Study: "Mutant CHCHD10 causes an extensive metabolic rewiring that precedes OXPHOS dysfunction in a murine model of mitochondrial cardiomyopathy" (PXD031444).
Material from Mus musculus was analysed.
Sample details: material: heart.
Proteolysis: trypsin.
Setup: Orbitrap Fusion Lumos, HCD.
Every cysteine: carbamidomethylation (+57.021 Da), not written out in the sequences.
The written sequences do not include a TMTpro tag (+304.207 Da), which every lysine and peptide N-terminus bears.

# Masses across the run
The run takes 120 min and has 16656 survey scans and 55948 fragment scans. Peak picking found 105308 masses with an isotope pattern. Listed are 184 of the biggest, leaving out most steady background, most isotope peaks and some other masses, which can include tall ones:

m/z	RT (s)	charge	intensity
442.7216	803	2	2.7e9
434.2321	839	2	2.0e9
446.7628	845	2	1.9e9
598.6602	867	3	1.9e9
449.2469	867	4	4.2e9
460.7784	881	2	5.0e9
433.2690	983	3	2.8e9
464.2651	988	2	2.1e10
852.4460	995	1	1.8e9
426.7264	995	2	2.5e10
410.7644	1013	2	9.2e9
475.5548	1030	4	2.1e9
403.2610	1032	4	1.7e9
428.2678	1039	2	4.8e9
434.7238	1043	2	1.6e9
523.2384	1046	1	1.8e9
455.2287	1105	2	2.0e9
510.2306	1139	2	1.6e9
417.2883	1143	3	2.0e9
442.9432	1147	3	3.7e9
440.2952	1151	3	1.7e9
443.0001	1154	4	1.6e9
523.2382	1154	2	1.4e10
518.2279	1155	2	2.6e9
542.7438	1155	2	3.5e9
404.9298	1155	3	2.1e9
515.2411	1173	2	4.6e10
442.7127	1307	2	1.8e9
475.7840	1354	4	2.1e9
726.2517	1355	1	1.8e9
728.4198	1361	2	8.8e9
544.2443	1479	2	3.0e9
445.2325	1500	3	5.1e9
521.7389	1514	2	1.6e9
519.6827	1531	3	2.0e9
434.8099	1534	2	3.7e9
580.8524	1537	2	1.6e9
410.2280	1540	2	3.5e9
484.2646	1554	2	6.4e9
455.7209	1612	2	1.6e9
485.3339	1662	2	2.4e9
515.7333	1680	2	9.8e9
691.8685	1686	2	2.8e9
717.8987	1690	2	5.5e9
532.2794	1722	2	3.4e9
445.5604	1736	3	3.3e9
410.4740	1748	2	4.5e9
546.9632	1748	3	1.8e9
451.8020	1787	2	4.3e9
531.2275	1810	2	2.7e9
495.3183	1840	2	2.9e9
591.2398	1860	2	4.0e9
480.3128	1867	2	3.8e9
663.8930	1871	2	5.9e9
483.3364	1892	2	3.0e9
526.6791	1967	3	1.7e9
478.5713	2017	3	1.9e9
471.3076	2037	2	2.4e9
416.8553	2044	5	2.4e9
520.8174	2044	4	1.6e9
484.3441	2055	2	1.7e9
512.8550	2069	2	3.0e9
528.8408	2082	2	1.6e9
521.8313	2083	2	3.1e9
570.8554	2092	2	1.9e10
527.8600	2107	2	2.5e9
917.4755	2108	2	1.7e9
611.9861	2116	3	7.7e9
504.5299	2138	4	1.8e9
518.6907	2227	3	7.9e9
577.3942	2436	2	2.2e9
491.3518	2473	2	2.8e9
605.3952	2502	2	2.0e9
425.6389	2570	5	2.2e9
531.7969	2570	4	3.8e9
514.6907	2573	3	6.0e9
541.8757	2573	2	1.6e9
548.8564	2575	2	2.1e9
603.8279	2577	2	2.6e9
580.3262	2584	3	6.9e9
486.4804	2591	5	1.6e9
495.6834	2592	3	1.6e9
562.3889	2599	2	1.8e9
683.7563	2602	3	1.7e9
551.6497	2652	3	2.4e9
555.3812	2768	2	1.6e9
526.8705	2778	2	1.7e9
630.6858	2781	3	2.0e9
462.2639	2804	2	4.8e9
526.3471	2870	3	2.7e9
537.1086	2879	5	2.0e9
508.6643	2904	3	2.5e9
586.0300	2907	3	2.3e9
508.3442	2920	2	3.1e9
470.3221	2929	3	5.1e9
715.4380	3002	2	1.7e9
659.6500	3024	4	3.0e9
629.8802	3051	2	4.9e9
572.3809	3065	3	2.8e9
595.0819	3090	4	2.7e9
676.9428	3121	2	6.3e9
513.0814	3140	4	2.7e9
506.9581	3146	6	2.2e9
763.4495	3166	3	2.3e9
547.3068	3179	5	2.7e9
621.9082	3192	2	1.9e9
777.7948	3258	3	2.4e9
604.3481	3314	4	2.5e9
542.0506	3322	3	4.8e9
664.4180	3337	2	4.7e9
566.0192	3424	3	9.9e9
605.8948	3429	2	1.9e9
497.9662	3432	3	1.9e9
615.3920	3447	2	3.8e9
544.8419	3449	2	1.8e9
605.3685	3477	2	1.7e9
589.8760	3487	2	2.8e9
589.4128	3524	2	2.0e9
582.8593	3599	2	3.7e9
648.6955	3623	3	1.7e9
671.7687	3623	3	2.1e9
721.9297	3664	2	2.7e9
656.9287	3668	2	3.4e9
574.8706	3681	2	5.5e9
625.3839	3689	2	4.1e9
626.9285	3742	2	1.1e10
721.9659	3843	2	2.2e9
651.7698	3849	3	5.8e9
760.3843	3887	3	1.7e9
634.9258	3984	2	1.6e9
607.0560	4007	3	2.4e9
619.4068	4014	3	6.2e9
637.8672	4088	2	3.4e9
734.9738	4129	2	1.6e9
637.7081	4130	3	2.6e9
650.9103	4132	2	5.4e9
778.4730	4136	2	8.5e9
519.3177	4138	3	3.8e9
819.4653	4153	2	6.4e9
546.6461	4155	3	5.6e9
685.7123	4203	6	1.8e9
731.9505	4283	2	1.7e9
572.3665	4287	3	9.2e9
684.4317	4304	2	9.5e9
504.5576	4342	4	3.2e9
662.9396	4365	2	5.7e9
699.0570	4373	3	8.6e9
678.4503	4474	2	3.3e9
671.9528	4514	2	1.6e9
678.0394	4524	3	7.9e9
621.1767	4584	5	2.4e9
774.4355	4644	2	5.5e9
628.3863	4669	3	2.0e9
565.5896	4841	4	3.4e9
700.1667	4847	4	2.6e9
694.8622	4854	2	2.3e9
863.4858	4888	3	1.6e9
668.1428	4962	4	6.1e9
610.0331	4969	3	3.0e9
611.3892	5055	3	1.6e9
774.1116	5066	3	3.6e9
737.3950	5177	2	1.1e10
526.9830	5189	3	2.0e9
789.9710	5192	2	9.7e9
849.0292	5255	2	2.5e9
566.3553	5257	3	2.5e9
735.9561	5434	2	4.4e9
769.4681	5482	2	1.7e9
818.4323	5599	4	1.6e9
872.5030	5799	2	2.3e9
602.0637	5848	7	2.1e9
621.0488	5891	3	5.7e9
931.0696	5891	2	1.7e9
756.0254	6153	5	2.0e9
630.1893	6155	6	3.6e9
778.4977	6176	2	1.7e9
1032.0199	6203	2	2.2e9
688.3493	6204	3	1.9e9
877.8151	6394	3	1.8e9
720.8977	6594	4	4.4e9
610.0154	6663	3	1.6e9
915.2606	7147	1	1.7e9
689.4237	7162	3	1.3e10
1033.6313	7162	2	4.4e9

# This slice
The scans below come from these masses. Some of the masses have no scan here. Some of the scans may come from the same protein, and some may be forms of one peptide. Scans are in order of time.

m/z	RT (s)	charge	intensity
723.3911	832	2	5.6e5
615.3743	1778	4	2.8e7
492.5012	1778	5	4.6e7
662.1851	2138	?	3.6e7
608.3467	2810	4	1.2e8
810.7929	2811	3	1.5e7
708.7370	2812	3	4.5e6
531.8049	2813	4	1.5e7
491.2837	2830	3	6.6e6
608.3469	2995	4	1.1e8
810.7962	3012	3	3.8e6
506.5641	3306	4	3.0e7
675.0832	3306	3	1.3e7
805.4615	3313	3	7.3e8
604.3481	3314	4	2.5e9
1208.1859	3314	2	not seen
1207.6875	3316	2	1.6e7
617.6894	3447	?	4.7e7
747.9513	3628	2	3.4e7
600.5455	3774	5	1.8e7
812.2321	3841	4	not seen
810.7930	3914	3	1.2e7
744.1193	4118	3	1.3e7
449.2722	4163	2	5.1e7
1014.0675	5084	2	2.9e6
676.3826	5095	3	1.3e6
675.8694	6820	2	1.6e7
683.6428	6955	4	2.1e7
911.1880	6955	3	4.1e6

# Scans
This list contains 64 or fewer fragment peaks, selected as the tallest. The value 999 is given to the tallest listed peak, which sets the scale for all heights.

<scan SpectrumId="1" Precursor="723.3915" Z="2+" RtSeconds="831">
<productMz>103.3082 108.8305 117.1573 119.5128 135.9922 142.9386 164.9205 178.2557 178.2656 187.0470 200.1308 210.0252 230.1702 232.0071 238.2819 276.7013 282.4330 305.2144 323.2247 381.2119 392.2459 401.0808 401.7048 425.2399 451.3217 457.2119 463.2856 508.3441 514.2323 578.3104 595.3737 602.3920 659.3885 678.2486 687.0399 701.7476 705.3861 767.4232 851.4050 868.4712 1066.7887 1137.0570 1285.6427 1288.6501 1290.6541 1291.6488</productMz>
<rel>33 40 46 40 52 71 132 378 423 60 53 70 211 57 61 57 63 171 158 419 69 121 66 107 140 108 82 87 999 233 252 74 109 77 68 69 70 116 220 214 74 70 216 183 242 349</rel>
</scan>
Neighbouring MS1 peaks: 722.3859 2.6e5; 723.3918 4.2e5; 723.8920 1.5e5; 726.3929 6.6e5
Assigned peaks:
451.3217,y1 +K
508.3441,y2 +G
595.3737,y3 +S
767.4232,y5 +GD
868.4712,y6 +T
392.2459,b1 +S
463.2856,b2 +A
578.3104,b3 +D
851.4050,b6 +TGD
305.2144,cleaved tag
Shortlist: {"SADTGDSGK": 0.99}
Protein: Myosin-6 (Myh6, Q02566)

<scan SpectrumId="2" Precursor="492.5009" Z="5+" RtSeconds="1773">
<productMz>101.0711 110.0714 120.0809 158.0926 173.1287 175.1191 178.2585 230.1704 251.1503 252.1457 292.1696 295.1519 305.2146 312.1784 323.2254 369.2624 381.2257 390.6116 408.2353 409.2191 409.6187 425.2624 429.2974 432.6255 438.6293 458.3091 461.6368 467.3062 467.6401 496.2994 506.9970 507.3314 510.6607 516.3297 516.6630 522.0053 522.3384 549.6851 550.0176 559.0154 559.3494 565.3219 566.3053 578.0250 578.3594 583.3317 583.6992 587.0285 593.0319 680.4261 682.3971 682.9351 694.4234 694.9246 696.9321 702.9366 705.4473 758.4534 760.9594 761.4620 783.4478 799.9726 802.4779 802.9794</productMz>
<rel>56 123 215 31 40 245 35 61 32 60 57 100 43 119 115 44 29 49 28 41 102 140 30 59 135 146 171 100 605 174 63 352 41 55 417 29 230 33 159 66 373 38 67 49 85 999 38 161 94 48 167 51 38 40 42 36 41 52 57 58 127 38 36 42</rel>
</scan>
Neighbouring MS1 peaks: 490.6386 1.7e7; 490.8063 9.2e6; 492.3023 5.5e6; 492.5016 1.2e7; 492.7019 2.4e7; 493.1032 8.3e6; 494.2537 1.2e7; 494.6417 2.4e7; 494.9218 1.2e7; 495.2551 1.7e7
Assigned peaks:
175.1191,y1 +R
312.1784,y2 +H
425.2624,y3 +L
496.2994,y4 +A
583.3317,y5 +S
292.1696,y5^2+
682.3971,y6 +V
783.4478,y7 +T
369.2624,b1^2+ +K
390.6116,b2^3+ +K
409.6187,b3^3+ +G
438.6293,b4^3+ +S
467.6401,b5^3+ +S
516.6630,b6^3+ +F
559.3494,b7^3+ +Q
593.0319,b8^3+ +T
158.0926,y1-NH3
295.1519,y2-NH3
408.2353,y3-NH3
565.3219,y5-H2O
566.3053,y5-NH3
251.1503,int LH
409.2191,int SALH
101.0711,immonium Q
110.0714,immonium H
120.0809,immonium F
305.2146,cleaved tag
Shortlist: {"KKGSSFQTVSALHR": 0.99}
Protein: Myosin-6 (Myh6, Q02566) (or a close relative)

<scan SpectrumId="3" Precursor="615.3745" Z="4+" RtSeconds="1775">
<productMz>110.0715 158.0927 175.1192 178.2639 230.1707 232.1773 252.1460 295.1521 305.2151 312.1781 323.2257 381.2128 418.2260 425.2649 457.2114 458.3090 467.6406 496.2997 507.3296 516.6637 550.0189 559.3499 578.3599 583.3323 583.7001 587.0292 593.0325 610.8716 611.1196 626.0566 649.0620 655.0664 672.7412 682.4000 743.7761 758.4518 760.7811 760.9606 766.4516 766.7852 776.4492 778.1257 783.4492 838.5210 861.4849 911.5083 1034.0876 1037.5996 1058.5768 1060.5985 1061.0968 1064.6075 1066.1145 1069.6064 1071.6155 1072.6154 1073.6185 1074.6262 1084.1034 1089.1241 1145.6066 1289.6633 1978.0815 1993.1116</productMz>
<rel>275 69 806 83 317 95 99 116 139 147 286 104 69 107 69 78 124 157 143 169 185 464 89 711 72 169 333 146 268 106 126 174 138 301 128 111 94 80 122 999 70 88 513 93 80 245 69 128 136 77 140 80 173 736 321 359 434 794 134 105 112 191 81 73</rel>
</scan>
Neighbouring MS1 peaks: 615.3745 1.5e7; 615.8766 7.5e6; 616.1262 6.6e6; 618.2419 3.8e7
Same neutral mass as scan 2, at another charge and at about the same time. The peaks in common include that scan's b8^3+, y1, y2, y3, y4, y5, y6 and y7.
Assigned peaks:
175.1192,y1 +R
312.1781,y2 +H
425.2649,y3 +L
496.2997,y4 +A
583.3323,y5 +S
682.4000,y6 +V
783.4492,y7 +T
911.5083,y8 +Q
1058.5768,y9 +F
1145.6066,y10 +S
1289.6633,y12 +GS
861.4849,y13^2+ +K
467.6406,b5^3+
516.6637,b6^3+ +F
838.5210,b7^2+ +Q
559.3499,b7^3+
593.0325,b8^3+ +T
626.0566,b9^3+ +V
655.0664,b10^3+ +S
158.0927,y1-NH3
295.1521,y2-NH3
610.8716,precursor-H2O^4+
611.1196,precursor-NH3^4+
110.0715,immonium H
305.2151,cleaved tag
Shortlist: {"KKGSSFQTVSALHR": 0.99}
Protein: Myosin-6 (Myh6, Q02566) (or a close relative)

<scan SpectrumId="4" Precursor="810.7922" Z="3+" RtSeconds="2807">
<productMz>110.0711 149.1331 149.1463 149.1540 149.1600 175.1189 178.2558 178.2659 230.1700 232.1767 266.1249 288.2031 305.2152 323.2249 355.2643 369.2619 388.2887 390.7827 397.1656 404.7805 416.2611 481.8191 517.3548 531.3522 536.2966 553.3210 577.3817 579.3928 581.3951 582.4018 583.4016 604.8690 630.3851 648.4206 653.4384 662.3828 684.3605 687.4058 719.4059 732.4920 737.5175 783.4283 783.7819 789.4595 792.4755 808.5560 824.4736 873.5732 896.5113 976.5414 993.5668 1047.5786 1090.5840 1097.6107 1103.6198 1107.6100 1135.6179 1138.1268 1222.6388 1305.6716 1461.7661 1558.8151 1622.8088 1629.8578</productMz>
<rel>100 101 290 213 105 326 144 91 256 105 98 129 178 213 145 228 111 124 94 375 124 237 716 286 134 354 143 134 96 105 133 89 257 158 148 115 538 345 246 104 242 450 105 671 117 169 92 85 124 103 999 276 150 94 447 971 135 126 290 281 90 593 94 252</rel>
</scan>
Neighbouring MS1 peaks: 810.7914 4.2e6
Assigned peaks:
175.1189,y1 +R
288.2031,y2 +L
416.2611,y3 +Q
553.3210,y4 +H
684.3605,y5 +M
783.4283,y6 +V
896.5113,y7 +L
993.5668,y8 +P
1107.6100,y9 +N
1222.6388,y10 +D
1622.8088,y14
737.5175,b1 +K
369.2619,b1^2+
808.5560,b2 +A
404.7805,b2^2+
481.8191,b4^2+ +PG
531.3522,b5^2+ +V
604.8690,b6^2+ +M[Oxidation]
662.3828,b7^2+ +D
719.4059,b8^2+ +N
824.4736,b10^2+ +PL
536.2966,y4-NH3
976.5414,y8-NH3
1090.5840,y9-NH3
1305.6716,y11-CH4SO
1461.7661,y13-CH4SO
1558.8151,y14-CH4SO
1629.8578,y15-CH4SO
789.4595,precursor-CH4SO^3+
266.1249,int HQ
397.1656,int MHQ
110.0711,immonium H
305.2152,cleaved tag
Shortlist: {"KAPGVM[Oxidation]DNPLVMHQLR": 0.99}
Protein: Myosin-6 (Myh6, Q02566)

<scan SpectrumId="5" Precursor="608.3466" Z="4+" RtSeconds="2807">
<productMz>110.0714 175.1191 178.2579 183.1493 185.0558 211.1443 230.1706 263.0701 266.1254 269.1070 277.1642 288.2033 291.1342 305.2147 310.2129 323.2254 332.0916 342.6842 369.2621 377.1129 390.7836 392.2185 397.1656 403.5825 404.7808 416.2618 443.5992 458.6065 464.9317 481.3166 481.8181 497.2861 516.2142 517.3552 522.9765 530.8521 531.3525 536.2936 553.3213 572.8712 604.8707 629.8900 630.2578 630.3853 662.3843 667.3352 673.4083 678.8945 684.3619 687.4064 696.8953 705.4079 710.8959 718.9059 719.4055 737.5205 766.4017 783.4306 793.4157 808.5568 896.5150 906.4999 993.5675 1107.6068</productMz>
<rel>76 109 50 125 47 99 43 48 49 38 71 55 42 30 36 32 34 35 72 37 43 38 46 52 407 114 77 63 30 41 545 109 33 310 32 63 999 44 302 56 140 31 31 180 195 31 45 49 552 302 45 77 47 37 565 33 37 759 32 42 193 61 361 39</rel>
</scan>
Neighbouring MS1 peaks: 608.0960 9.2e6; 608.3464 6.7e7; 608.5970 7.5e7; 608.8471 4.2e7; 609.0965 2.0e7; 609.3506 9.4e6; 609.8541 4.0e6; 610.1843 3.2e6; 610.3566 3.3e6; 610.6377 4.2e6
Same neutral mass as scan 4, in a different charge state and at about the same time. The peaks in common include that scan's y2, y3, y4, y5, y6, y7, y8 and y9.
Assigned peaks:
175.1191,y1 +R
288.2033,y2 +L
416.2618,y3 +Q
553.3213,y4 +H
277.1642,y4^2+
684.3619,y5 +M
342.6842,y5^2+
783.4306,y6 +V
392.2185,y6^2+
896.5150,y7 +L
993.5675,y8 +P
497.2861,y8^2+
1107.6068,y9 +N
737.5205,b1 +K
369.2621,b1^2+
808.5568,b2 +A
404.7808,b2^2+
481.8181,b4^2+ +PG
531.3525,b5^2+ +V
604.8707,b6^2+ +M[Oxidation]
662.3843,b7^2+ +D
719.4055,b8^2+ +N
536.2936,y4-NH3
667.3352,y5-NH3
766.4017,y6-NH3
710.8959,b8-NH3^2+
183.1493,int PL-CO
211.1443,int PL
263.0701,int M[Oxidation]D
266.1254,int HQ
269.1070,int MH
310.2129,int PLV
377.1129,int M[Oxidation]DN
397.1656,int MHQ
516.2142,int PGVM[Oxidation]D
630.2578,int PGVM[Oxidation]DN
110.0714,immonium H
305.2147,cleaved tag
Shortlist: {"KAPGVM[Oxidation]DNPLVMHQLR": 0.99}
Protein: Myosin-6 (Myh6, Q02566)

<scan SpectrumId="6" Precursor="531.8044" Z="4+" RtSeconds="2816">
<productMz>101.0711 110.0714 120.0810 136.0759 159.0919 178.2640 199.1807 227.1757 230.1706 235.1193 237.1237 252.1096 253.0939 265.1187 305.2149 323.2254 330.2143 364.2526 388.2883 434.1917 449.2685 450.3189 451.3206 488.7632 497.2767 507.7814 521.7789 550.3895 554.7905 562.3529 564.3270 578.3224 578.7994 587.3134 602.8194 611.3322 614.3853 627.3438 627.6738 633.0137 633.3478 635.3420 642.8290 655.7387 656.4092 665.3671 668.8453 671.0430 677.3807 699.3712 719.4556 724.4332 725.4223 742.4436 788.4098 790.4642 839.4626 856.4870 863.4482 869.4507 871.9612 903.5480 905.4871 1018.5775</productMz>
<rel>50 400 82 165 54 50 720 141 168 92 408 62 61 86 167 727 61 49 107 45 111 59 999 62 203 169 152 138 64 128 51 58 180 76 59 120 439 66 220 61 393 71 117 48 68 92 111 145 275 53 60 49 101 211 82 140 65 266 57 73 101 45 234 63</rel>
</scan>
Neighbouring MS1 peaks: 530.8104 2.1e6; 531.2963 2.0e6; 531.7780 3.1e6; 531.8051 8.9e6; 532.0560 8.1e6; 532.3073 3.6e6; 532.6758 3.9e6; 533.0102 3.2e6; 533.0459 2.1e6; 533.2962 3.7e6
Assigned peaks:
451.3206,y1 +K
614.3853,y2 +Y
742.4436,y3 +Q
856.4870,y4 +N
497.2767,y5^2+ +H
554.7905,y6^2+ +D
611.3322,y7^2+ +I
668.8453,y8^2+ +D
903.5480,b6
724.4332,y3-H2O
725.4223,y3-NH3
839.4626,y4-NH3
488.7632,y5-NH3^2+
602.8194,y7-NH3^2+
788.4098,y11-H2O^2+
101.0711,immonium Q
110.0714,immonium H
136.0759,immonium Y
305.2149,cleaved tag
Shortlist: {"LLGSLDIDHNQYK": 0.99}
Protein: Myosin-6 (Myh6, Q02566) (or a close relative)

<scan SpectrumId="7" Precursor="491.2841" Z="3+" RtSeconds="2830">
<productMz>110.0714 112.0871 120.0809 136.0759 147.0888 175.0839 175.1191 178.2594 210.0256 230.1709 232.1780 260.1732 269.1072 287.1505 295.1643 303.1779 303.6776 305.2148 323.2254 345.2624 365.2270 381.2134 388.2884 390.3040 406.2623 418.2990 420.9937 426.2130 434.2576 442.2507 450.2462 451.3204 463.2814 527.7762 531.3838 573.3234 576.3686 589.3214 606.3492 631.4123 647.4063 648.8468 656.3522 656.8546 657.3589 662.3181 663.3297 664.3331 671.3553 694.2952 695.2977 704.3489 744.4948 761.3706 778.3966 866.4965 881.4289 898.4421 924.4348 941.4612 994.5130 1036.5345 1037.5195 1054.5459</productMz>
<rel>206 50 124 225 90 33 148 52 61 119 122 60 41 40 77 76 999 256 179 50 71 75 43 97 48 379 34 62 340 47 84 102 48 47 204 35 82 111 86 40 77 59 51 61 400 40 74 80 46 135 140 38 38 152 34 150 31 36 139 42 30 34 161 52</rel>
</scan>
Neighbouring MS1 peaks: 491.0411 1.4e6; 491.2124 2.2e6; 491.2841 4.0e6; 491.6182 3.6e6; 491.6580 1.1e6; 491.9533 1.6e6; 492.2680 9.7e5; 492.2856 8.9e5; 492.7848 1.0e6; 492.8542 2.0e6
Assigned peaks:
175.1191,y1 +R
303.1779,y2 +Q
606.3492,y4 +FR
303.6776,y4^2+
778.3966,y6 +GD
941.4612,y7 +Y
1054.5459,y8 +L
527.7762,y8^2+
418.2990,b1 +I
531.3838,b2 +L
866.4965,b5 +YGD
442.2507,y3-NH3
589.3214,y4-NH3
295.1643,y4-NH3^2+
704.3489,y5-NH3
761.3706,y6-NH3
924.4348,y7-NH3
1036.5345,y8-H2O
1037.5195,y8-NH3
390.3040,a1
112.0871,immonium R-NH3
120.0809,immonium F
136.0759,immonium Y
305.2148,cleaved tag
Shortlist: {"ILYGDFRQR": 0.99}
Protein: Myosin-6 (Myh6, Q02566) (or a close relative)

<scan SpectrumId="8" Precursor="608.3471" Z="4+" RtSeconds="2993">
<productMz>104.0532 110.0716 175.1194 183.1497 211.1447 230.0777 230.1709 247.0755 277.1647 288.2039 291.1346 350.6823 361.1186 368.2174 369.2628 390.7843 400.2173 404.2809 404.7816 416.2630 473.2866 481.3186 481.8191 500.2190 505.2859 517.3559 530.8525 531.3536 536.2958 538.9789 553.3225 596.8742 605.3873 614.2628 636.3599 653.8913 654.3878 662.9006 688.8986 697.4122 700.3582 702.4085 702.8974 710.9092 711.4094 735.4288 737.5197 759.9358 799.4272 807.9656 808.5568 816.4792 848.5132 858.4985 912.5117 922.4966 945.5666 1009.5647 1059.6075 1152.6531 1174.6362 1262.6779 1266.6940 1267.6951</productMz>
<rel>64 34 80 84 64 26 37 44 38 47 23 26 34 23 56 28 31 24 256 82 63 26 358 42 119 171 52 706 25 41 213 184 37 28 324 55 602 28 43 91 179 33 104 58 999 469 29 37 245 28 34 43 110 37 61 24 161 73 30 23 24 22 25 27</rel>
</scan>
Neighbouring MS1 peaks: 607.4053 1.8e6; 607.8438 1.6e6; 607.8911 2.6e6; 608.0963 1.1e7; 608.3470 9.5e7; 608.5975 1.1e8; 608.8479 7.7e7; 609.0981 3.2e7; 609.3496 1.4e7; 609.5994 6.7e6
The same precursor as scan 5, but 3 min later. A modification may sit on another residue here, which would move the fragments between the two sites. Recurring here: that scan's b2^2+, b4^2+, b5^2+, y1, y2, y3, y4 and y4^2+.
Assigned peaks:
175.1194,y1 +R
288.2039,y2 +L
416.2630,y3 +Q
553.3225,y4 +H
277.1647,y4^2+
700.3582,y5 +M[Oxidation]
350.6823,y5^2+
799.4272,y6 +V
400.2173,y6^2+
912.5117,y7 +L
1009.5647,y8 +P
505.2859,y8^2+
737.5197,b1 +K
369.2628,b1^2+
808.5568,b2 +A
404.7816,b2^2+
481.8191,b4^2+ +PG
531.3536,b5^2+ +V
596.8742,b6^2+ +M
654.3878,b7^2+ +D
711.4094,b8^2+ +N
759.9358,b9^2+ +P
816.4792,b10^2+ +L
536.2958,y4-NH3
636.3599,y5-CH4SO
735.4288,y6-CH4SO
368.2174,y6-CH4SO^2+
848.5132,y7-CH4SO
945.5666,y8-CH4SO
473.2866,y8-CH4SO^2+
1059.6075,y9-CH4SO
1174.6362,y10-CH4SO
702.4085,b8-H2O^2+
702.8974,b8-NH3^2+
807.9656,b10-NH3^2+
183.1497,int PL-CO
211.1447,int PL
230.0777,int DN
247.0755,int MD
361.1186,int MDN
500.2190,int PGVMD
614.2628,int PGVMDN
104.0532,immonium M
110.0716,immonium H
Shortlist: {"KAPGVMDNPLVM[Oxidation]HQLR": 0.99}
Protein: Myosin-6 (Myh6, Q02566)

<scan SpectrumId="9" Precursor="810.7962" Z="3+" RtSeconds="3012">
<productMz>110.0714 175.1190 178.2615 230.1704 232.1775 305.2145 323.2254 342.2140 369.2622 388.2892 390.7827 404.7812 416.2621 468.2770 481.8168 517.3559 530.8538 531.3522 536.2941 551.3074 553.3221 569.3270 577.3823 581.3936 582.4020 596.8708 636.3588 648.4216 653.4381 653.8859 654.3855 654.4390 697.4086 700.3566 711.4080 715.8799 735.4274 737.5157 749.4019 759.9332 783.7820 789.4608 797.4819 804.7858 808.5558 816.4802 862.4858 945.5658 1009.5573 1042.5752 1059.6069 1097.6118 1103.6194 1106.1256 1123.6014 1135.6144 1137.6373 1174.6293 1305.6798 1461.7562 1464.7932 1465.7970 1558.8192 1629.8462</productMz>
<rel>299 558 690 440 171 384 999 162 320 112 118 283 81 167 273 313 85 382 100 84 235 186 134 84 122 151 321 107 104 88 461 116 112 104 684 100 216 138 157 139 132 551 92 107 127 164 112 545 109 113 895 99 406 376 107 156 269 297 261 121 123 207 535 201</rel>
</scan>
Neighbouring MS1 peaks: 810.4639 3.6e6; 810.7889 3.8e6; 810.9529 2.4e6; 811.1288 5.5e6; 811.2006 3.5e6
The same neutral mass as scan 8, at another charge and at about the same time. Shared peaks include that scan's b8^2+, b9^2+, b10^2+, y1, y3, y4, y5 and y8.
Assigned peaks:
175.1190,y1 +R
416.2621,y3 +QL
553.3221,y4 +H
700.3566,y5 +M[Oxidation]
1009.5573,y8 +PLV
1123.6014,y9 +N
737.5157,b1 +K
369.2622,b1^2+
808.5558,b2 +A
404.7812,b2^2+
481.8168,b4^2+ +PG
531.3522,b5^2+ +V
596.8708,b6^2+ +M
654.3855,b7^2+ +D
711.4080,b8^2+ +N
759.9332,b9^2+ +P
816.4802,b10^2+ +L
536.2941,y4-NH3
636.3588,y5-CH4SO
735.4274,y6-CH4SO
945.5658,y8-CH4SO
1059.6069,y9-CH4SO
1174.6293,y10-CH4SO
1305.6798,y11-CH4SO
1461.7562,y13-CH4SO
1558.8192,y14-CH4SO
1629.8462,y15-CH4SO
789.4608,precursor-CH4SO^3+
804.7858,precursor-H2O^3+
110.0714,immonium H
305.2145,cleaved tag
Shortlist: {"KAPGVMDNPLVM[Oxidation]HQLR": 0.99}
Protein: Myosin-6 (Myh6, Q02566)

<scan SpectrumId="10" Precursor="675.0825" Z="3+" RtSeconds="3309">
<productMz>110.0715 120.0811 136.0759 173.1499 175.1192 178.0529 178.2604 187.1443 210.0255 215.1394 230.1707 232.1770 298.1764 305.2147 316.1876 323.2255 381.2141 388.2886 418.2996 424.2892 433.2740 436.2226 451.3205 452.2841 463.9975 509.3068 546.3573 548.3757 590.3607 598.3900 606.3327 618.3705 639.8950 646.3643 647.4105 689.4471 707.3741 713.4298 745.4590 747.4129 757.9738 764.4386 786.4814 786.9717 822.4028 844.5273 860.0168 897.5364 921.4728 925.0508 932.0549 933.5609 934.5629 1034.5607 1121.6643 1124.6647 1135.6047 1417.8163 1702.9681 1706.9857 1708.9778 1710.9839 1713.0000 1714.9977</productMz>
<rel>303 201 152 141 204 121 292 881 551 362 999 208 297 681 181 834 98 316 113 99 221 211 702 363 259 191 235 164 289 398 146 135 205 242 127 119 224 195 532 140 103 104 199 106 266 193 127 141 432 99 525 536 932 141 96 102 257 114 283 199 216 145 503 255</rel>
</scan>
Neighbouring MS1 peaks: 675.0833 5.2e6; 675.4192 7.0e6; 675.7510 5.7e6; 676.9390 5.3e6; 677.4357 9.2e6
Assigned peaks:
451.3205,y1 +K
598.3900,y2 +F
745.4590,y3 +F
844.5273,y4 +V
689.4471,y6^2+ +TK
757.9738,y7^2+ +H
786.4814,y8^2+ +G
452.2841,b1 +F
509.3068,b2 +G
646.3643,b3 +H
747.4129,b4 +T
590.3607,b5^2+ +K
639.8950,b6^2+ +V
713.4298,b7^2+ +F
786.9717,b8^2+ +F
424.2892,a1
618.3705,a3
110.0715,immonium H
120.0811,immonium F
305.2147,cleaved tag
Shortlist: {"FGHTKVFFK": 0.99}
Protein: Myosin-6 (Myh6, Q02566) (or a close relative)

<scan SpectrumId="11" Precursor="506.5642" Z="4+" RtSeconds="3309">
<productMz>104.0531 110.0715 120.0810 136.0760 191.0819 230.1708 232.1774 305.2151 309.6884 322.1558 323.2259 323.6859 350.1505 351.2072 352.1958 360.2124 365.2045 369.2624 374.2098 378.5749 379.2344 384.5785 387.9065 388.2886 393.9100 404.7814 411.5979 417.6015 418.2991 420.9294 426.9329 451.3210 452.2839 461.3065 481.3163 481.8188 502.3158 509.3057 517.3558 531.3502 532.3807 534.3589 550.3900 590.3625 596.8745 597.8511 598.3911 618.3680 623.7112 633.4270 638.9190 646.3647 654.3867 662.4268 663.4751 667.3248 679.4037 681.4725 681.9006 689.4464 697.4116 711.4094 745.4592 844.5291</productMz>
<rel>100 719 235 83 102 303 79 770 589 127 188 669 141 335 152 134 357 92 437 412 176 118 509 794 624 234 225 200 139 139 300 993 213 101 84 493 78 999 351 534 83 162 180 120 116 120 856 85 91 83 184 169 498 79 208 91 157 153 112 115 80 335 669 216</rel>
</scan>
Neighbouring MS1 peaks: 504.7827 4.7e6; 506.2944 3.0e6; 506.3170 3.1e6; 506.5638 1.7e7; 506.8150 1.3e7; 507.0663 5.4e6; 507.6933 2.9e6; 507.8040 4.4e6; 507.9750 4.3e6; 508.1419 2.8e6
Same neutral mass as scan 10, in a different charge state and at about the same time. Recurring here: that scan's b2, b3, b5^2+, y1, y2, y3, y4 and y6^2+.
Assigned peaks:
451.3210,y1 +K
598.3911,y2 +F
745.4592,y3 +F
844.5291,y4 +V
638.9190,y5^2+ +K
689.4464,y6^2+ +T
452.2839,b1 +F
509.3057,b2 +G
646.3647,b3 +H
323.6859,b3^2+
374.2098,b4^2+ +T
590.3625,b5^2+ +K
393.9100,b5^3+
426.9329,b6^3+ +V
365.2045,b4-H2O^2+
618.3680,a3
532.3807,int KV
534.3589,int TK
633.4270,int TKV
110.0715,immonium H
120.0810,immonium F
305.2151,cleaved tag
Shortlist: {"FGHTKVFFK": 0.99}
Protein: Myosin-6 (Myh6, Q02566) (or a close relative)

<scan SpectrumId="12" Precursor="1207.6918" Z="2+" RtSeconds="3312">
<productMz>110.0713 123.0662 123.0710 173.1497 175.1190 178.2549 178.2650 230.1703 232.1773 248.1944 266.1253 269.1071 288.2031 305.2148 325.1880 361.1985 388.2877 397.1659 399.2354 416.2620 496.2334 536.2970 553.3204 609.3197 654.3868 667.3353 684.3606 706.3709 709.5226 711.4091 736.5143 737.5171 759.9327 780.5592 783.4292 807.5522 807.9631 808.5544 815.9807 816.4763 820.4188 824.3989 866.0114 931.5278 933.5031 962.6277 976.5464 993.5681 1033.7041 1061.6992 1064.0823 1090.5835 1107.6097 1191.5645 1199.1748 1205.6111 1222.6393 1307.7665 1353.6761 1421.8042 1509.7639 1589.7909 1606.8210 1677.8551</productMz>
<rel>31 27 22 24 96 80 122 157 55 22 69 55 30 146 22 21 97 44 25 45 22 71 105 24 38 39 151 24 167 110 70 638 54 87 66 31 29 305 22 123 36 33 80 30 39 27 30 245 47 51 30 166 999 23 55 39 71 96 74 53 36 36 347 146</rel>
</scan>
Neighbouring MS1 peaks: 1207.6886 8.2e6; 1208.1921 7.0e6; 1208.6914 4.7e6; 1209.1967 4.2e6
Compared with scan 4, the neutral mass is about 15.99 Da lighter. Recurring here: that scan's y2, y3, y4, y5, y6, y8, y9 and y10. Moved by the same mass, divided by the ion's charge: that scan's b8^2+ to 711.4091, b10^2+ to 816.4763, y14 to 1606.8210.
Assigned peaks:
175.1190,y1 +R
288.2031,y2 +L
416.2620,y3 +Q
553.3204,y4 +H
684.3606,y5 +M
783.4292,y6 +V
993.5681,y8 +PL
1107.6097,y9 +N
1222.6393,y10 +D
1353.6761,y11 +M
1509.7639,y13 +GV
1606.8210,y14 +P
1677.8551,y15 +A
737.5171,b1 +K
808.5544,b2 +A
962.6277,b4 +PG
1061.6992,b5 +V
1307.7665,b7 +MD
1421.8042,b8 +N
711.4091,b8^2+
759.9327,b9^2+ +P
816.4763,b10^2+ +L
866.0114,b11^2+ +V
931.5278,b12^2+ +M
1064.0823,b14^2+ +HQ
399.2354,y3-NH3
536.2970,y4-NH3
667.3353,y5-NH3
976.5464,y8-NH3
1090.5835,y9-NH3
1205.6111,y10-NH3
1589.7909,y14-NH3
807.9631,b10-NH3^2+
709.5226,a1
780.5592,a2
1033.7041,a5
1199.1748,precursor-NH3^2+
266.1253,int HQ
269.1071,int MH
325.1880,int NPL
397.1659,int MHQ
496.2334,int VMHQ
706.3709,int PLVMHQ
110.0713,immonium H
305.2148,cleaved tag
Shortlist: {"KAPGVMDNPLVMHQLR": 0.99}
Protein: Myosin-6 (Myh6, Q02566)

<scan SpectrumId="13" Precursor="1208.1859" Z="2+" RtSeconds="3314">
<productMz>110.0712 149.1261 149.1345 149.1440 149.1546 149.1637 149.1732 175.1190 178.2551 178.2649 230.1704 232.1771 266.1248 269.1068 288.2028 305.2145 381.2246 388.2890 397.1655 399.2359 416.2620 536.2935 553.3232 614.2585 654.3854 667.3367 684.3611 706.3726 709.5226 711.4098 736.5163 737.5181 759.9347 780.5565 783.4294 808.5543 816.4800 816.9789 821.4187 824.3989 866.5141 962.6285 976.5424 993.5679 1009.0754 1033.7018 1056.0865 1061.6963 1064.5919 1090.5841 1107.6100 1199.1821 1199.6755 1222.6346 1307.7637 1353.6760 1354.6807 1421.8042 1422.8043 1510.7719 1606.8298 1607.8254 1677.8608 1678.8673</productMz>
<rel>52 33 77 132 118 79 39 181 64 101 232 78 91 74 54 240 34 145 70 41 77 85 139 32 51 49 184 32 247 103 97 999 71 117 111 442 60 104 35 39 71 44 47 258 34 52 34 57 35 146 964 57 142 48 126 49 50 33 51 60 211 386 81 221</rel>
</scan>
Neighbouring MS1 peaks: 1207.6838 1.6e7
Assigned peaks:
175.1190,y1 +R
288.2028,y2 +L
416.2620,y3 +Q
553.3232,y4 +H
684.3611,y5 +M
783.4294,y6 +V
993.5679,y8 +PL
1107.6100,y9 +N
1222.6346,y10 +D
1353.6760,y11 +M
1606.8298,y14 +PGV
1677.8608,y15 +A
737.5181,b1 +K
808.5543,b2 +A
962.6285,b4 +PG
1061.6963,b5 +V
1307.7637,b7 +MD
1421.8042,b8 +N
711.4098,b8^2+
759.9347,b9^2+ +P
816.4800,b10^2+ +L
399.2359,y3-NH3
536.2935,y4-NH3
667.3367,y5-NH3
976.5424,y8-NH3
1090.5841,y9-NH3
709.5226,a1
780.5565,a2
1033.7018,a5
1199.1821,precursor-NH3^2+
266.1248,int HQ
269.1068,int MH
397.1655,int MHQ
614.2585,int PGVMDN
706.3726,int PLVMHQ
110.0712,immonium H
305.2145,cleaved tag
816.9789,b10^2+ iso1
1199.6755,precursor-NH3^2+ iso1
1354.6807,y11 iso1
1422.8043,b8 iso1
1607.8254,y14 iso1
1678.8673,y15 iso1
Shortlist: {"KAPGVMDNPLVMHQLR selected as M+1": 0.99}
Protein: Myosin-6 (Myh6, Q02566)

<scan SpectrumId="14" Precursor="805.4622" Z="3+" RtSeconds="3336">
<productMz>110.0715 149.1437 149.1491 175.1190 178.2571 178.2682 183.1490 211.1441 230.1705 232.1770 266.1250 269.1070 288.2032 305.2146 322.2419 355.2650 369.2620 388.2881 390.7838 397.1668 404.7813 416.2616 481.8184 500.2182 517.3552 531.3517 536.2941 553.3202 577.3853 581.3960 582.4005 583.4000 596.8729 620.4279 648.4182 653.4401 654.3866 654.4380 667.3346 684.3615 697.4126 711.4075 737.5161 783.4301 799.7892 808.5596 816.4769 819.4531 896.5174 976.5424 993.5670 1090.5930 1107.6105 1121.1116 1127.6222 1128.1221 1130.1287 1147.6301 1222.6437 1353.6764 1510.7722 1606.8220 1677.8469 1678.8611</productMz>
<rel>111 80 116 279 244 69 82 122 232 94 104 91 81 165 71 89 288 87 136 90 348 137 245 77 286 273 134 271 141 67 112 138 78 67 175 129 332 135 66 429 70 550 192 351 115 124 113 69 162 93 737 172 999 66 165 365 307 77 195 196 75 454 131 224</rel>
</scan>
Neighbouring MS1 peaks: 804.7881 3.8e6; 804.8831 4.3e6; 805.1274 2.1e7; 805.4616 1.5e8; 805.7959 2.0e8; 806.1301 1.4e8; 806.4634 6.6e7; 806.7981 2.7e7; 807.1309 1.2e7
Same neutral mass as scan 12, in a different charge state and at about the same time. The peaks in common include scan 12's y5, y6, y8, y9, y10, y11, y14 and y15.
Assigned peaks:
175.1190,y1 +R
288.2032,y2 +L
416.2616,y3 +Q
553.3202,y4 +H
684.3615,y5 +M
783.4301,y6 +V
896.5174,y7 +L
993.5670,y8 +P
1107.6105,y9 +N
1222.6437,y10 +D
1353.6764,y11 +M
1606.8220,y14 +PGV
1677.8469,y15 +A
737.5161,b1 +K
369.2620,b1^2+
808.5596,b2 +A
404.7813,b2^2+
481.8184,b4^2+ +PG
531.3517,b5^2+ +V
596.8729,b6^2+ +M
654.3866,b7^2+ +D
711.4075,b8^2+ +N
816.4769,b10^2+ +PL
536.2941,y4-NH3
667.3346,y5-NH3
976.5424,y8-NH3
1090.5930,y9-NH3
799.7892,precursor-NH3^3+
183.1490,int PL-CO
211.1441,int PL
266.1250,int HQ
269.1070,int MH
397.1668,int MHQ
500.2182,int PGVMD
110.0715,immonium H
305.2146,cleaved tag
1678.8611,y15 iso1
Shortlist: {"KAPGVMDNPLVMHQLR": 0.99}
Protein: Myosin-6 (Myh6, Q02566)

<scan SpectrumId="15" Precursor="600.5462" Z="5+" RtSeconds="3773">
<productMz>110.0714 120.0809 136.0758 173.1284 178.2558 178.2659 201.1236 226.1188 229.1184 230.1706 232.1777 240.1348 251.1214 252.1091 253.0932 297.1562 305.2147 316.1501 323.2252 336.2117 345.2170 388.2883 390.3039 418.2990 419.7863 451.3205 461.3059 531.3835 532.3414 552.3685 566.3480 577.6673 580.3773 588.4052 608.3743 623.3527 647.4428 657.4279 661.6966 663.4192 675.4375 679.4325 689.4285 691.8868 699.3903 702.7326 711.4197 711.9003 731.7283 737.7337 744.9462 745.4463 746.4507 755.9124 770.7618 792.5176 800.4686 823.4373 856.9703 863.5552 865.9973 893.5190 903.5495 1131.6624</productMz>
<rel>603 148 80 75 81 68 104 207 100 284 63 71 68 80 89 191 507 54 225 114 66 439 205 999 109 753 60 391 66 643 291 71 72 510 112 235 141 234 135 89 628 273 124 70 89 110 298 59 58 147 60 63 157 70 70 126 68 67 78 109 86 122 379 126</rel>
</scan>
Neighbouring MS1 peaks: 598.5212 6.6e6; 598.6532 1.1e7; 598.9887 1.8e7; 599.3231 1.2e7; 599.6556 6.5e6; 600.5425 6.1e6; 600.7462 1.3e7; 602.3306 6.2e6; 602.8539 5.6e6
Assigned peaks:
451.3205,y1 +K
552.3685,y2 +T
689.4285,y3 +H
345.2170,y3^2+
746.4507,y4 +G
893.5190,y5 +F
663.4192,y6^2+ +K
744.9462,y7^2+ +Y
865.9973,y9^2+ +NQ
577.6673,y9^3+
623.3527,y10^3+ +H
661.6966,y11^3+ +D
699.3903,y12^3+ +I
737.7337,y13^3+ +D
418.2990,b1 +L
531.3835,b2 +L
588.4052,b3 +G
675.4375,b4 +S
903.5495,b6 +LD
1131.6624,b8 +ID
691.8868,b10^2+ +HN
755.9124,b11^2+ +Q
702.7326,b13^3+ +YK
770.7618,b15^3+ +FG
336.2117,y3-H2O^2+
800.4686,y8-NH3^2+
657.4279,b4-H2O
390.3039,a1
647.4428,a4
173.1284,int SL-CO
201.1236,int SL
229.1184,int LD
252.1091,int HN
253.0932,int DH
316.1501,int SLD
580.3773,int KF
110.0714,immonium H
120.0809,immonium F
136.0758,immonium Y
305.2147,cleaved tag
745.4463,y7^2+ iso1
Shortlist: {"LLGSLDIDHNQYKFGHTK": 0.99}
Protein: Myosin-6 (Myh6, Q02566) (or a close relative)

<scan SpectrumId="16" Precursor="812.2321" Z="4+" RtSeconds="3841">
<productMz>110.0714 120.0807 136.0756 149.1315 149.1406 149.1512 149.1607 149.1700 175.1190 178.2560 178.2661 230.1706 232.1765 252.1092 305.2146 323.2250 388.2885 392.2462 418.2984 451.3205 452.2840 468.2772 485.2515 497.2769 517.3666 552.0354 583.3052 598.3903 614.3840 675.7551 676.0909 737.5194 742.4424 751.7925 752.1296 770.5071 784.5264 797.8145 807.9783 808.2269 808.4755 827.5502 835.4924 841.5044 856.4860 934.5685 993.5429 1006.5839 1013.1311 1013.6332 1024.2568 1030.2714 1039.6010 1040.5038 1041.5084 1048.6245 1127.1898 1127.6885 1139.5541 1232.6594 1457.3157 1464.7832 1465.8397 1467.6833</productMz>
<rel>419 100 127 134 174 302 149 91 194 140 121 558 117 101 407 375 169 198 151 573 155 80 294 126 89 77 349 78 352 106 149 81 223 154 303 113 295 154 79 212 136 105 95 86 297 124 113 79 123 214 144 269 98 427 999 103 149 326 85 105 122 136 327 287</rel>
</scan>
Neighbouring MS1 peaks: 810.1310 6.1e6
Against scan 6, this peptide measures about 1121.71 Da heavier. Recurring here: scan 6's y1, y2, y3, y4 and y5^2+.
Assigned peaks:
451.3205,y1 +K
614.3840,y2 +Y
742.4424,y3 +Q
856.4860,y4 +N
993.5429,y5 +H
497.2769,y5^2+
737.5194,b1 +K
770.5071,b6^2+
1013.1311,b11^2+
675.7551,b11^3+
1127.1898,b13^2+ +ID
751.7925,b13^3+
835.4924,b15^3+ +HN
807.9783,precursor-NH3^4+
110.0714,immonium H
136.0756,immonium Y
305.2146,cleaved tag
676.0909,b11^3+ iso1
752.1296,b13^3+ iso1
808.2269,precursor-NH3^4+ iso1
808.4755,precursor-NH3^4+ iso2
1013.6332,b11^2+ iso1
1127.6885,b13^2+ iso1
Shortlist: {"KGAEKLLGSLDIDHNQYK": 0.90}
Protein: Myosin-6 (Myh6, Q02566) (or a close relative)

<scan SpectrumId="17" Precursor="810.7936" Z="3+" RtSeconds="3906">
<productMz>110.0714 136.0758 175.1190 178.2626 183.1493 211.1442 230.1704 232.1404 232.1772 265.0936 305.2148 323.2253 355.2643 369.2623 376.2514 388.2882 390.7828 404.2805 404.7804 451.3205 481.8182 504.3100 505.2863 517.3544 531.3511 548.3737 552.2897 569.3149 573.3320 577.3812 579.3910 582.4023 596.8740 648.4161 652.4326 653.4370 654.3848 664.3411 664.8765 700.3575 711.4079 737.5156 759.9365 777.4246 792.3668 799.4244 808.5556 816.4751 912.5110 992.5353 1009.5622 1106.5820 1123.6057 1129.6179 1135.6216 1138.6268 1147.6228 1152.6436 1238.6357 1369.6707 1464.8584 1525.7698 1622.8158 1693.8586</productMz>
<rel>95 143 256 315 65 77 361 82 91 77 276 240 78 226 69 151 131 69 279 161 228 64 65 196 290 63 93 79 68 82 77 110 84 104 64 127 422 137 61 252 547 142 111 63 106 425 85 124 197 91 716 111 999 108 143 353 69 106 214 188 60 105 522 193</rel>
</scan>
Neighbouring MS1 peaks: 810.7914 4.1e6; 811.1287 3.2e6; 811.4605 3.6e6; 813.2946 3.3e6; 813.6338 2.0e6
The same neutral mass as scan 8, at another charge, but 15 min later. Shared peaks include scan 8's b9^2+, b10^2+, y1, y5, y6, y7, y8 and y8^2+.
Assigned peaks:
175.1190,y1 +R
700.3575,y5
799.4244,y6 +V
912.5110,y7 +L
1009.5622,y8 +P
505.2863,y8^2+
1123.6057,y9 +N
1238.6357,y10 +D
1369.6707,y11 +M
1525.7698,y13 +GV
1622.8158,y14 +P
1693.8586,y15 +A
737.5156,b1 +K
369.2623,b1^2+
808.5556,b2 +A
404.7804,b2^2+
481.8182,b4^2+ +PG
531.3511,b5^2+ +V
596.8740,b6^2+ +M
654.3848,b7^2+ +D
711.4079,b8^2+ +N
759.9365,b9^2+ +P
816.4751,b10^2+ +L
992.5353,y8-NH3
1106.5820,y9-NH3
183.1493,int PL-CO
211.1442,int PL
110.0714,immonium H
305.2148,cleaved tag
Shortlist: {"KAPGVMDNPLVM[Oxidation]HQLR": 0.55, "KAPGVMDNPLVMH[Oxidation]QLR": 0.40}
The peaks do not settle the modification site.
Protein: Myosin-6 (Myh6, Q02566)

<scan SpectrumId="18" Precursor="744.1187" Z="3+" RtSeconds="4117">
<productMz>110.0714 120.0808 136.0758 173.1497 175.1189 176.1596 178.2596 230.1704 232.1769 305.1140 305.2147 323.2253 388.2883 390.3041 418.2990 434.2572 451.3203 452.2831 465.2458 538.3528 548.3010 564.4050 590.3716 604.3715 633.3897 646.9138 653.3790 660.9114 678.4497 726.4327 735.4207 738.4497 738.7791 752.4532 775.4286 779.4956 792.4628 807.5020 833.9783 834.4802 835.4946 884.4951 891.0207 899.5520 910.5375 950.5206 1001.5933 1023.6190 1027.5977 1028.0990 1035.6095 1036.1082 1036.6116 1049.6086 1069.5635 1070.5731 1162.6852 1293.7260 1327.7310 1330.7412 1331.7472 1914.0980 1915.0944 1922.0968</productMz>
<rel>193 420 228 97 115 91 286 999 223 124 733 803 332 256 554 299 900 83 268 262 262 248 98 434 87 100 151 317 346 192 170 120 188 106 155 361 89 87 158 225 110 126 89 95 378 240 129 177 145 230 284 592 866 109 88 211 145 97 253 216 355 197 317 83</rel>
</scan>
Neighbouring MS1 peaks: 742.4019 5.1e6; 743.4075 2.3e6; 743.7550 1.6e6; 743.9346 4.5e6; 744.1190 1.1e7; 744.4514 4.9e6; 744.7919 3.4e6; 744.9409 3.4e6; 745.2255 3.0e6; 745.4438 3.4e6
Assigned peaks:
451.3203,y1 +K
564.4050,y2 +L
678.4497,y3 +N
779.4956,y4 +T
910.5375,y5 +M
1023.6190,y6 +L
434.2572,b1 +E
548.3010,b2 +N
775.4286,b4 +LN
604.3715,b5^2+ +K
660.9114,b6^2+ +L
726.4327,b7^2+ +M
833.9783,b9^2+ +TN
633.3897,a3
738.4497,precursor-NH3^3+
305.2147,cleaved tag
738.7791,precursor-NH3^3+ iso1
834.4802,b9^2+ iso1
Shortlist: {"ENLNKLMTNLK": 0.99}
Protein: Myosin-6 (Myh6, Q02566) (or a close relative)
Probable co-eluting peptide: IWMVDSK, charge 2, m/z 743.93; its peaks: y2 538.3528, y3 653.3790, b3 735.4207, y4 752.4532, y6 1069.5635

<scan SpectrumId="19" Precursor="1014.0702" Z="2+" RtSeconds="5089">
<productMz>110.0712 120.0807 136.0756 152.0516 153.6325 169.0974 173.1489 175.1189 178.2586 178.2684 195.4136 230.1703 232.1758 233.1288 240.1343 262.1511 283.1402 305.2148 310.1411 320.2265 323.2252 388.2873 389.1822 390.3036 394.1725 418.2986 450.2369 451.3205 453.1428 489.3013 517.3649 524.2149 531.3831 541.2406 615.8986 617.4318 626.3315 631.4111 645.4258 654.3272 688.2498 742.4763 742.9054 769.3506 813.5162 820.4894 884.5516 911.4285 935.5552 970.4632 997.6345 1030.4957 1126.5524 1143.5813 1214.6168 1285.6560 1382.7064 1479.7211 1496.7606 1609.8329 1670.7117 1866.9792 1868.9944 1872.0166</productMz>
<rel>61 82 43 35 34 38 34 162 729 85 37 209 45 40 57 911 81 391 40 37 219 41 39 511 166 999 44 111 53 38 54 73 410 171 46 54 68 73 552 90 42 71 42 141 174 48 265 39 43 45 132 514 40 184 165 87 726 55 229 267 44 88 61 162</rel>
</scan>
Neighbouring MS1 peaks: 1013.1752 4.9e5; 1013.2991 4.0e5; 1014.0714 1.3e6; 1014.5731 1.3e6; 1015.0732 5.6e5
Assigned peaks:
175.1189,y1 +R
262.1511,y2 +S
1030.4957,y9
1143.5813,y10 +I
1214.6168,y11 +A
1285.6560,y12 +A
1382.7064,y13 +P
1496.7606,y14 +N
1609.8329,y15 +L
418.2986,b1 +I
531.3831,b2 +L
645.4258,b3 +N
742.4763,b4 +P
813.5162,b5 +A
884.5516,b6 +A
997.6345,b7 +I
1126.5524,y10-NH3
1479.7211,y14-NH3
390.3036,a1
617.4318,a3
169.0974,int PA
240.1343,int PAA
283.1402,int NPA
120.0807,immonium F
305.2148,cleaved tag
Shortlist: {"ILNPAAIPEGQFID[Dehydrated]SR": 0.45, "ILNPAAIPE[Dehydrated]GQFIDSR": 0.40, "anything else": 0.15}
The peaks do not settle the modification site.
Protein: Myosin-6 (Myh6, Q02566) (or a close relative)

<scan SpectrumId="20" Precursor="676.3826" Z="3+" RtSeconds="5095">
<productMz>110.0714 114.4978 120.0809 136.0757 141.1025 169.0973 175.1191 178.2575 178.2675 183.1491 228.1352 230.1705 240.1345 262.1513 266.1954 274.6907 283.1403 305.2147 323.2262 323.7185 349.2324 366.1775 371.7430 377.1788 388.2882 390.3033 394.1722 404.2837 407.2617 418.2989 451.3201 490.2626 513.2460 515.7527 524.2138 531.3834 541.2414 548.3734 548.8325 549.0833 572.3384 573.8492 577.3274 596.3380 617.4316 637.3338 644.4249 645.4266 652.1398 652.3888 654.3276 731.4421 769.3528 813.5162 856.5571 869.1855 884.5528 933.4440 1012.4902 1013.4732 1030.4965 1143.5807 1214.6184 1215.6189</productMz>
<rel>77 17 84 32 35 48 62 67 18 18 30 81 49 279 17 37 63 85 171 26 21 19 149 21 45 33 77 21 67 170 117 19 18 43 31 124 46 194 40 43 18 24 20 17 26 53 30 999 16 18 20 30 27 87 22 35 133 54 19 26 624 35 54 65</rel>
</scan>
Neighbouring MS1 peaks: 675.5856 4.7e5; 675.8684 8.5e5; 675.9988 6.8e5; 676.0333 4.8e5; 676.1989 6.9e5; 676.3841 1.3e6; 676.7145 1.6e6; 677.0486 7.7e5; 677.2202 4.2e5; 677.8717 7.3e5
Assigned peaks:
175.1191,y1 +R
262.1513,y2 +S
377.1788,y3 +D
490.2626,y4 +I
637.3338,y5 +F
933.4440,y8 +E[Dehydrated]GQ
1030.4965,y9 +P
515.7527,y9^2+
1143.5807,y10 +I
1214.6184,y11 +A
418.2989,b1 +I
531.3834,b2 +L
645.4266,b3 +N
813.5162,b5 +PA
884.5528,b6 +A
1012.4902,y9-H2O
1013.4732,y9-NH3
390.3033,a1
617.4316,a3
856.5571,a6
141.1025,int PA-CO
169.0973,int PA
228.1352,int LN
240.1345,int PAA
283.1403,int NPA
394.1722,int PE[Dehydrated]GQ
541.2414,int PE[Dehydrated]GQF
654.3276,int PE[Dehydrated]GQFI
120.0809,immonium F
305.2147,cleaved tag
1215.6189,y11 iso1
Shortlist: {"ILNPAAIPE[Dehydrated]GQFIDSR": 0.85, "anything else": 0.15}
Protein: Myosin-6 (Myh6, Q02566) (or a close relative)

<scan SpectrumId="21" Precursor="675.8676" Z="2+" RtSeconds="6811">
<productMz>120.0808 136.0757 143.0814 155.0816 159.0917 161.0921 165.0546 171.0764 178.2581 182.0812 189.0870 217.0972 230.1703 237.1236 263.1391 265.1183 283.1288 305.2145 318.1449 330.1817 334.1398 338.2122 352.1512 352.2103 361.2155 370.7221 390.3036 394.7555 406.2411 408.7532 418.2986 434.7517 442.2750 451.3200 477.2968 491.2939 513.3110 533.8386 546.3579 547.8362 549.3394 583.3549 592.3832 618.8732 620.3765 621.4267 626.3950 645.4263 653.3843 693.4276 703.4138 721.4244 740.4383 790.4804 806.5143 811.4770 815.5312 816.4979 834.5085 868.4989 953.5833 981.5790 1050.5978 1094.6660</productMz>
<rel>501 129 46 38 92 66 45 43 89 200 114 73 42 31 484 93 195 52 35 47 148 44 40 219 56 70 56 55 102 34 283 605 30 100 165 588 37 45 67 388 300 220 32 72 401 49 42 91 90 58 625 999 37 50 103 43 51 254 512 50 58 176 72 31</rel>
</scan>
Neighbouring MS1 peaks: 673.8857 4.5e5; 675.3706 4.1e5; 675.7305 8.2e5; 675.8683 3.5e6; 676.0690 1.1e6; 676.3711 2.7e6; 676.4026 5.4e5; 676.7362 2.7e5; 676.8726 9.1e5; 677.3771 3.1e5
Assigned peaks:
182.0812,y1 +Y
283.1288,y2 +T
418.2986,b1 +L
549.3394,b2 +M
620.3765,b3 +A
721.4244,b4 +T
834.5085,b5 +L
981.5790,b6 +F
265.1183,y2-H2O
352.1512,y3-H2O
703.4138,b4-H2O
816.4979,b5-H2O
1050.5978,b7-H2O
390.3036,a1
592.3832,a3
693.4276,a4
806.5143,a5
953.5833,a6
161.0921,int ST-CO
171.0764,int ST-H2O
189.0870,int ST
120.0808,immonium F
136.0757,immonium Y
305.2145,cleaved tag
Shortlist: {"LMATLFSTY": 0.99}
Protein: Myosin-6 (Myh6, Q02566)

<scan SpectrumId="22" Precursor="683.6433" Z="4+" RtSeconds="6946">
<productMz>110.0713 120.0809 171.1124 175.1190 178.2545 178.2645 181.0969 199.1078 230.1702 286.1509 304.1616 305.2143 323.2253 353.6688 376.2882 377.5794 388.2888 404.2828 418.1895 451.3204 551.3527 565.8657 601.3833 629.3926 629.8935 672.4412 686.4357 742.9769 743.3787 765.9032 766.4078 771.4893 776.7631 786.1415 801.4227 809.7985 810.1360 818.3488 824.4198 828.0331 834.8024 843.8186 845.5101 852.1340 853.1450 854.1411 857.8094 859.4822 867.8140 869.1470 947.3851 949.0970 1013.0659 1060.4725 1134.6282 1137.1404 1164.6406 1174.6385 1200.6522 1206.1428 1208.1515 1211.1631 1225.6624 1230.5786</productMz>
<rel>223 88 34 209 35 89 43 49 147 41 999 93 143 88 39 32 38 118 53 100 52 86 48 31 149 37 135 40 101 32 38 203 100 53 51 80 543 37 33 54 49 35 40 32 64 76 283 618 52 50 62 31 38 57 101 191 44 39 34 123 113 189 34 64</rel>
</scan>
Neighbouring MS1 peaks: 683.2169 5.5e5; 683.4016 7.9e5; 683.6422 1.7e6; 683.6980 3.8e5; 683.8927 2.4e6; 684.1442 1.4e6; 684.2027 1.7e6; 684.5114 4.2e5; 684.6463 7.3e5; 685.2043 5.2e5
Assigned peaks:
175.1190,y1 +R
304.1616,y2 +E
353.6688,y5^2+ +MRD
418.1895,y6^2+ +E
765.9032,y13^2+
801.4227,y14^2+ +A
1164.6406,y17^2+ +FFK
776.7631,y17^3+
404.2828,b1 +V
551.3527,b2 +F
565.8657,b4^2+ +FK
601.3833,b5^2+ +A
629.8935,b6^2+ +G
686.4357,b7^2+ +L
742.9769,b8^2+ +L
771.4893,b9^2+ +G
828.0331,b10^2+ +L
949.0970,b12^2+ +LE
810.1360,b16^3+
853.1450,b17^3+ +E
286.1509,y2-H2O
818.3488,y6-NH3
947.3851,y7-NH3
1060.4725,y8-NH3
1230.5786,y10-NH3
376.2882,a1
171.1124,int GL
120.0809,immonium F
305.2143,cleaved tag
766.4078,y13^2+ iso1
Shortlist: {"VFFKAGLLGLLEEMRDER": 0.99}
Protein: Myosin-6 (Myh6, Q02566) (or a close relative)

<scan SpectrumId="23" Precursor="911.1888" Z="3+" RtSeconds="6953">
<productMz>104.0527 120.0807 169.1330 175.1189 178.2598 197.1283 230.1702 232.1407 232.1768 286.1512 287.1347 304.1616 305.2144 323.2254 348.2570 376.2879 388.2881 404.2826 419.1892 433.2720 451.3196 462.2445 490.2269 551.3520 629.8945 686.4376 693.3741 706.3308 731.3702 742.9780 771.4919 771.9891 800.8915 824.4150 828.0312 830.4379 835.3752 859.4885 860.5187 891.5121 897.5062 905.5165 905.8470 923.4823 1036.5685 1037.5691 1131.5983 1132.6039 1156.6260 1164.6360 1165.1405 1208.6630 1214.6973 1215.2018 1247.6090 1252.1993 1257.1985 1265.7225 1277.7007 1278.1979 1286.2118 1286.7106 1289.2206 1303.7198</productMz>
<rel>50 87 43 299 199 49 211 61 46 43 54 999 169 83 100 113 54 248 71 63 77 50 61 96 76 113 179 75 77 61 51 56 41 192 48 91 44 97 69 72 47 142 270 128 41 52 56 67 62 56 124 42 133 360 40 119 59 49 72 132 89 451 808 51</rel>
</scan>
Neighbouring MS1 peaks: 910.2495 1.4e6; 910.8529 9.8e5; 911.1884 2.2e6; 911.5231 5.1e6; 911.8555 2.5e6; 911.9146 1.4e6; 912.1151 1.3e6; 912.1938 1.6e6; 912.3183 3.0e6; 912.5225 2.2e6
Same neutral mass as scan 22, in a different charge state and at about the same time. Recurring here: that scan's b6^2+, b7^2+, b8^2+, b9^2+, b10^2+, y1, y2 and y17^2+.
Assigned peaks:
175.1189,y1 +R
304.1616,y2 +E
419.1892,y3 +D
706.3308,y5 +MR
835.3752,y6 +E
1247.6090,y10
1164.6360,y17^2+
404.2826,b1 +V
551.3520,b2 +F
629.8945,b6^2+
686.4376,b7^2+ +L
742.9780,b8^2+ +L
771.4919,b9^2+ +G
828.0312,b10^2+ +L
1214.6973,b16^2+
286.1512,y2-H2O
287.1347,y2-NH3
376.2879,a1
905.5165,precursor-NH3^3+
104.0527,immonium M
120.0807,immonium F
305.2144,cleaved tag
771.9891,b9^2+ iso1
905.8470,precursor-NH3^3+ iso1
1165.1405,y17^2+ iso1
1215.2018,b16^2+ iso1
Shortlist: {"VFFKAGLLGLLEEMRDER": 0.99}
Protein: Myosin-6 (Myh6, Q02566) (or a close relative)
Probable co-eluting peptide: TASEMVLADDNFSTIVAAVEEGR, charge 3, m/z 910.46; its peaks: y2 232.1407, y4 490.2269, b4 693.3741, y7 731.3702, b5 824.4150, y8 830.4379, b6 923.4823, b7 1036.5685, y11 1131.5983

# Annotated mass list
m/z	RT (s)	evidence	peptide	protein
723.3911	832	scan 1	SADTGDSGK	Myh6
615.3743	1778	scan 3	KKGSSFQTVSALHR	Myh6 (or a close relative)
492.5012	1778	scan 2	KKGSSFQTVSALHR	Myh6 (or a close relative)
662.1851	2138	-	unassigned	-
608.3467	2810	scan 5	KAPGVM[Oxidation]DNPLVMHQLR	Myh6
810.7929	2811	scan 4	KAPGVM[Oxidation]DNPLVMHQLR	Myh6
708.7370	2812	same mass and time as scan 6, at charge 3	LLGSLDIDHNQYK	Myh6 (or a close relative)
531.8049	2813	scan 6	LLGSLDIDHNQYK	Myh6 (or a close relative)
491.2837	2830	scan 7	ILYGDFRQR	Myh6 (or a close relative)
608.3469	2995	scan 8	KAPGVMDNPLVM[Oxidation]HQLR	Myh6
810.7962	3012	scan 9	KAPGVMDNPLVM[Oxidation]HQLR	Myh6
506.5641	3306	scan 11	FGHTKVFFK	Myh6 (or a close relative)
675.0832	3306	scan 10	FGHTKVFFK	Myh6 (or a close relative)
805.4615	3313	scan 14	KAPGVMDNPLVMHQLR	Myh6
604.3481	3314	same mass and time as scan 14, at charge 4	KAPGVMDNPLVMHQLR	Myh6
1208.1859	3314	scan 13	KAPGVMDNPLVMHQLR selected as M+1	Myh6
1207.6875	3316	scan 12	KAPGVMDNPLVMHQLR	Myh6
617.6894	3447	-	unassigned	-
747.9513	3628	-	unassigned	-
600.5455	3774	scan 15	LLGSLDIDHNQYKFGHTK	Myh6 (or a close relative)
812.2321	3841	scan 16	KGAEKLLGSLDIDHNQYK	Myh6 (or a close relative)
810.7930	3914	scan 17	KAPGVMDNPLVM[Oxidation]HQLR (site uncertain)	Myh6
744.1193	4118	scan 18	ENLNKLMTNLK	Myh6 (or a close relative)
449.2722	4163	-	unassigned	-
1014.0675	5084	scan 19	ILNPAAIPEGQFID[Dehydrated]SR (site uncertain)	Myh6 (or a close relative)
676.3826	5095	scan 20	ILNPAAIPE[Dehydrated]GQFIDSR	Myh6 (or a close relative)
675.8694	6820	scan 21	LMATLFSTY	Myh6
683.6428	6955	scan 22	VFFKAGLLGLLEEMRDER	Myh6 (or a close relative)
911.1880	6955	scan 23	VFFKAGLLGLLEEMRDER	Myh6 (or a close relative)

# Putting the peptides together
- Scans 1, 2, 3, 4, 5, 6, 7, 8, 9, 10, 11, 12, 13, 14, 15, 16, 17, 18, 19, 20, 21, 22 and 23: 12 peptides of Myosin-6 (Myh6, Q02566). These scans cover residues 617-625, 627-635, 641-665, 681-696, 715-723 and 726-782 of its 1938 residues. 9 of the peptides could also come from a close relative.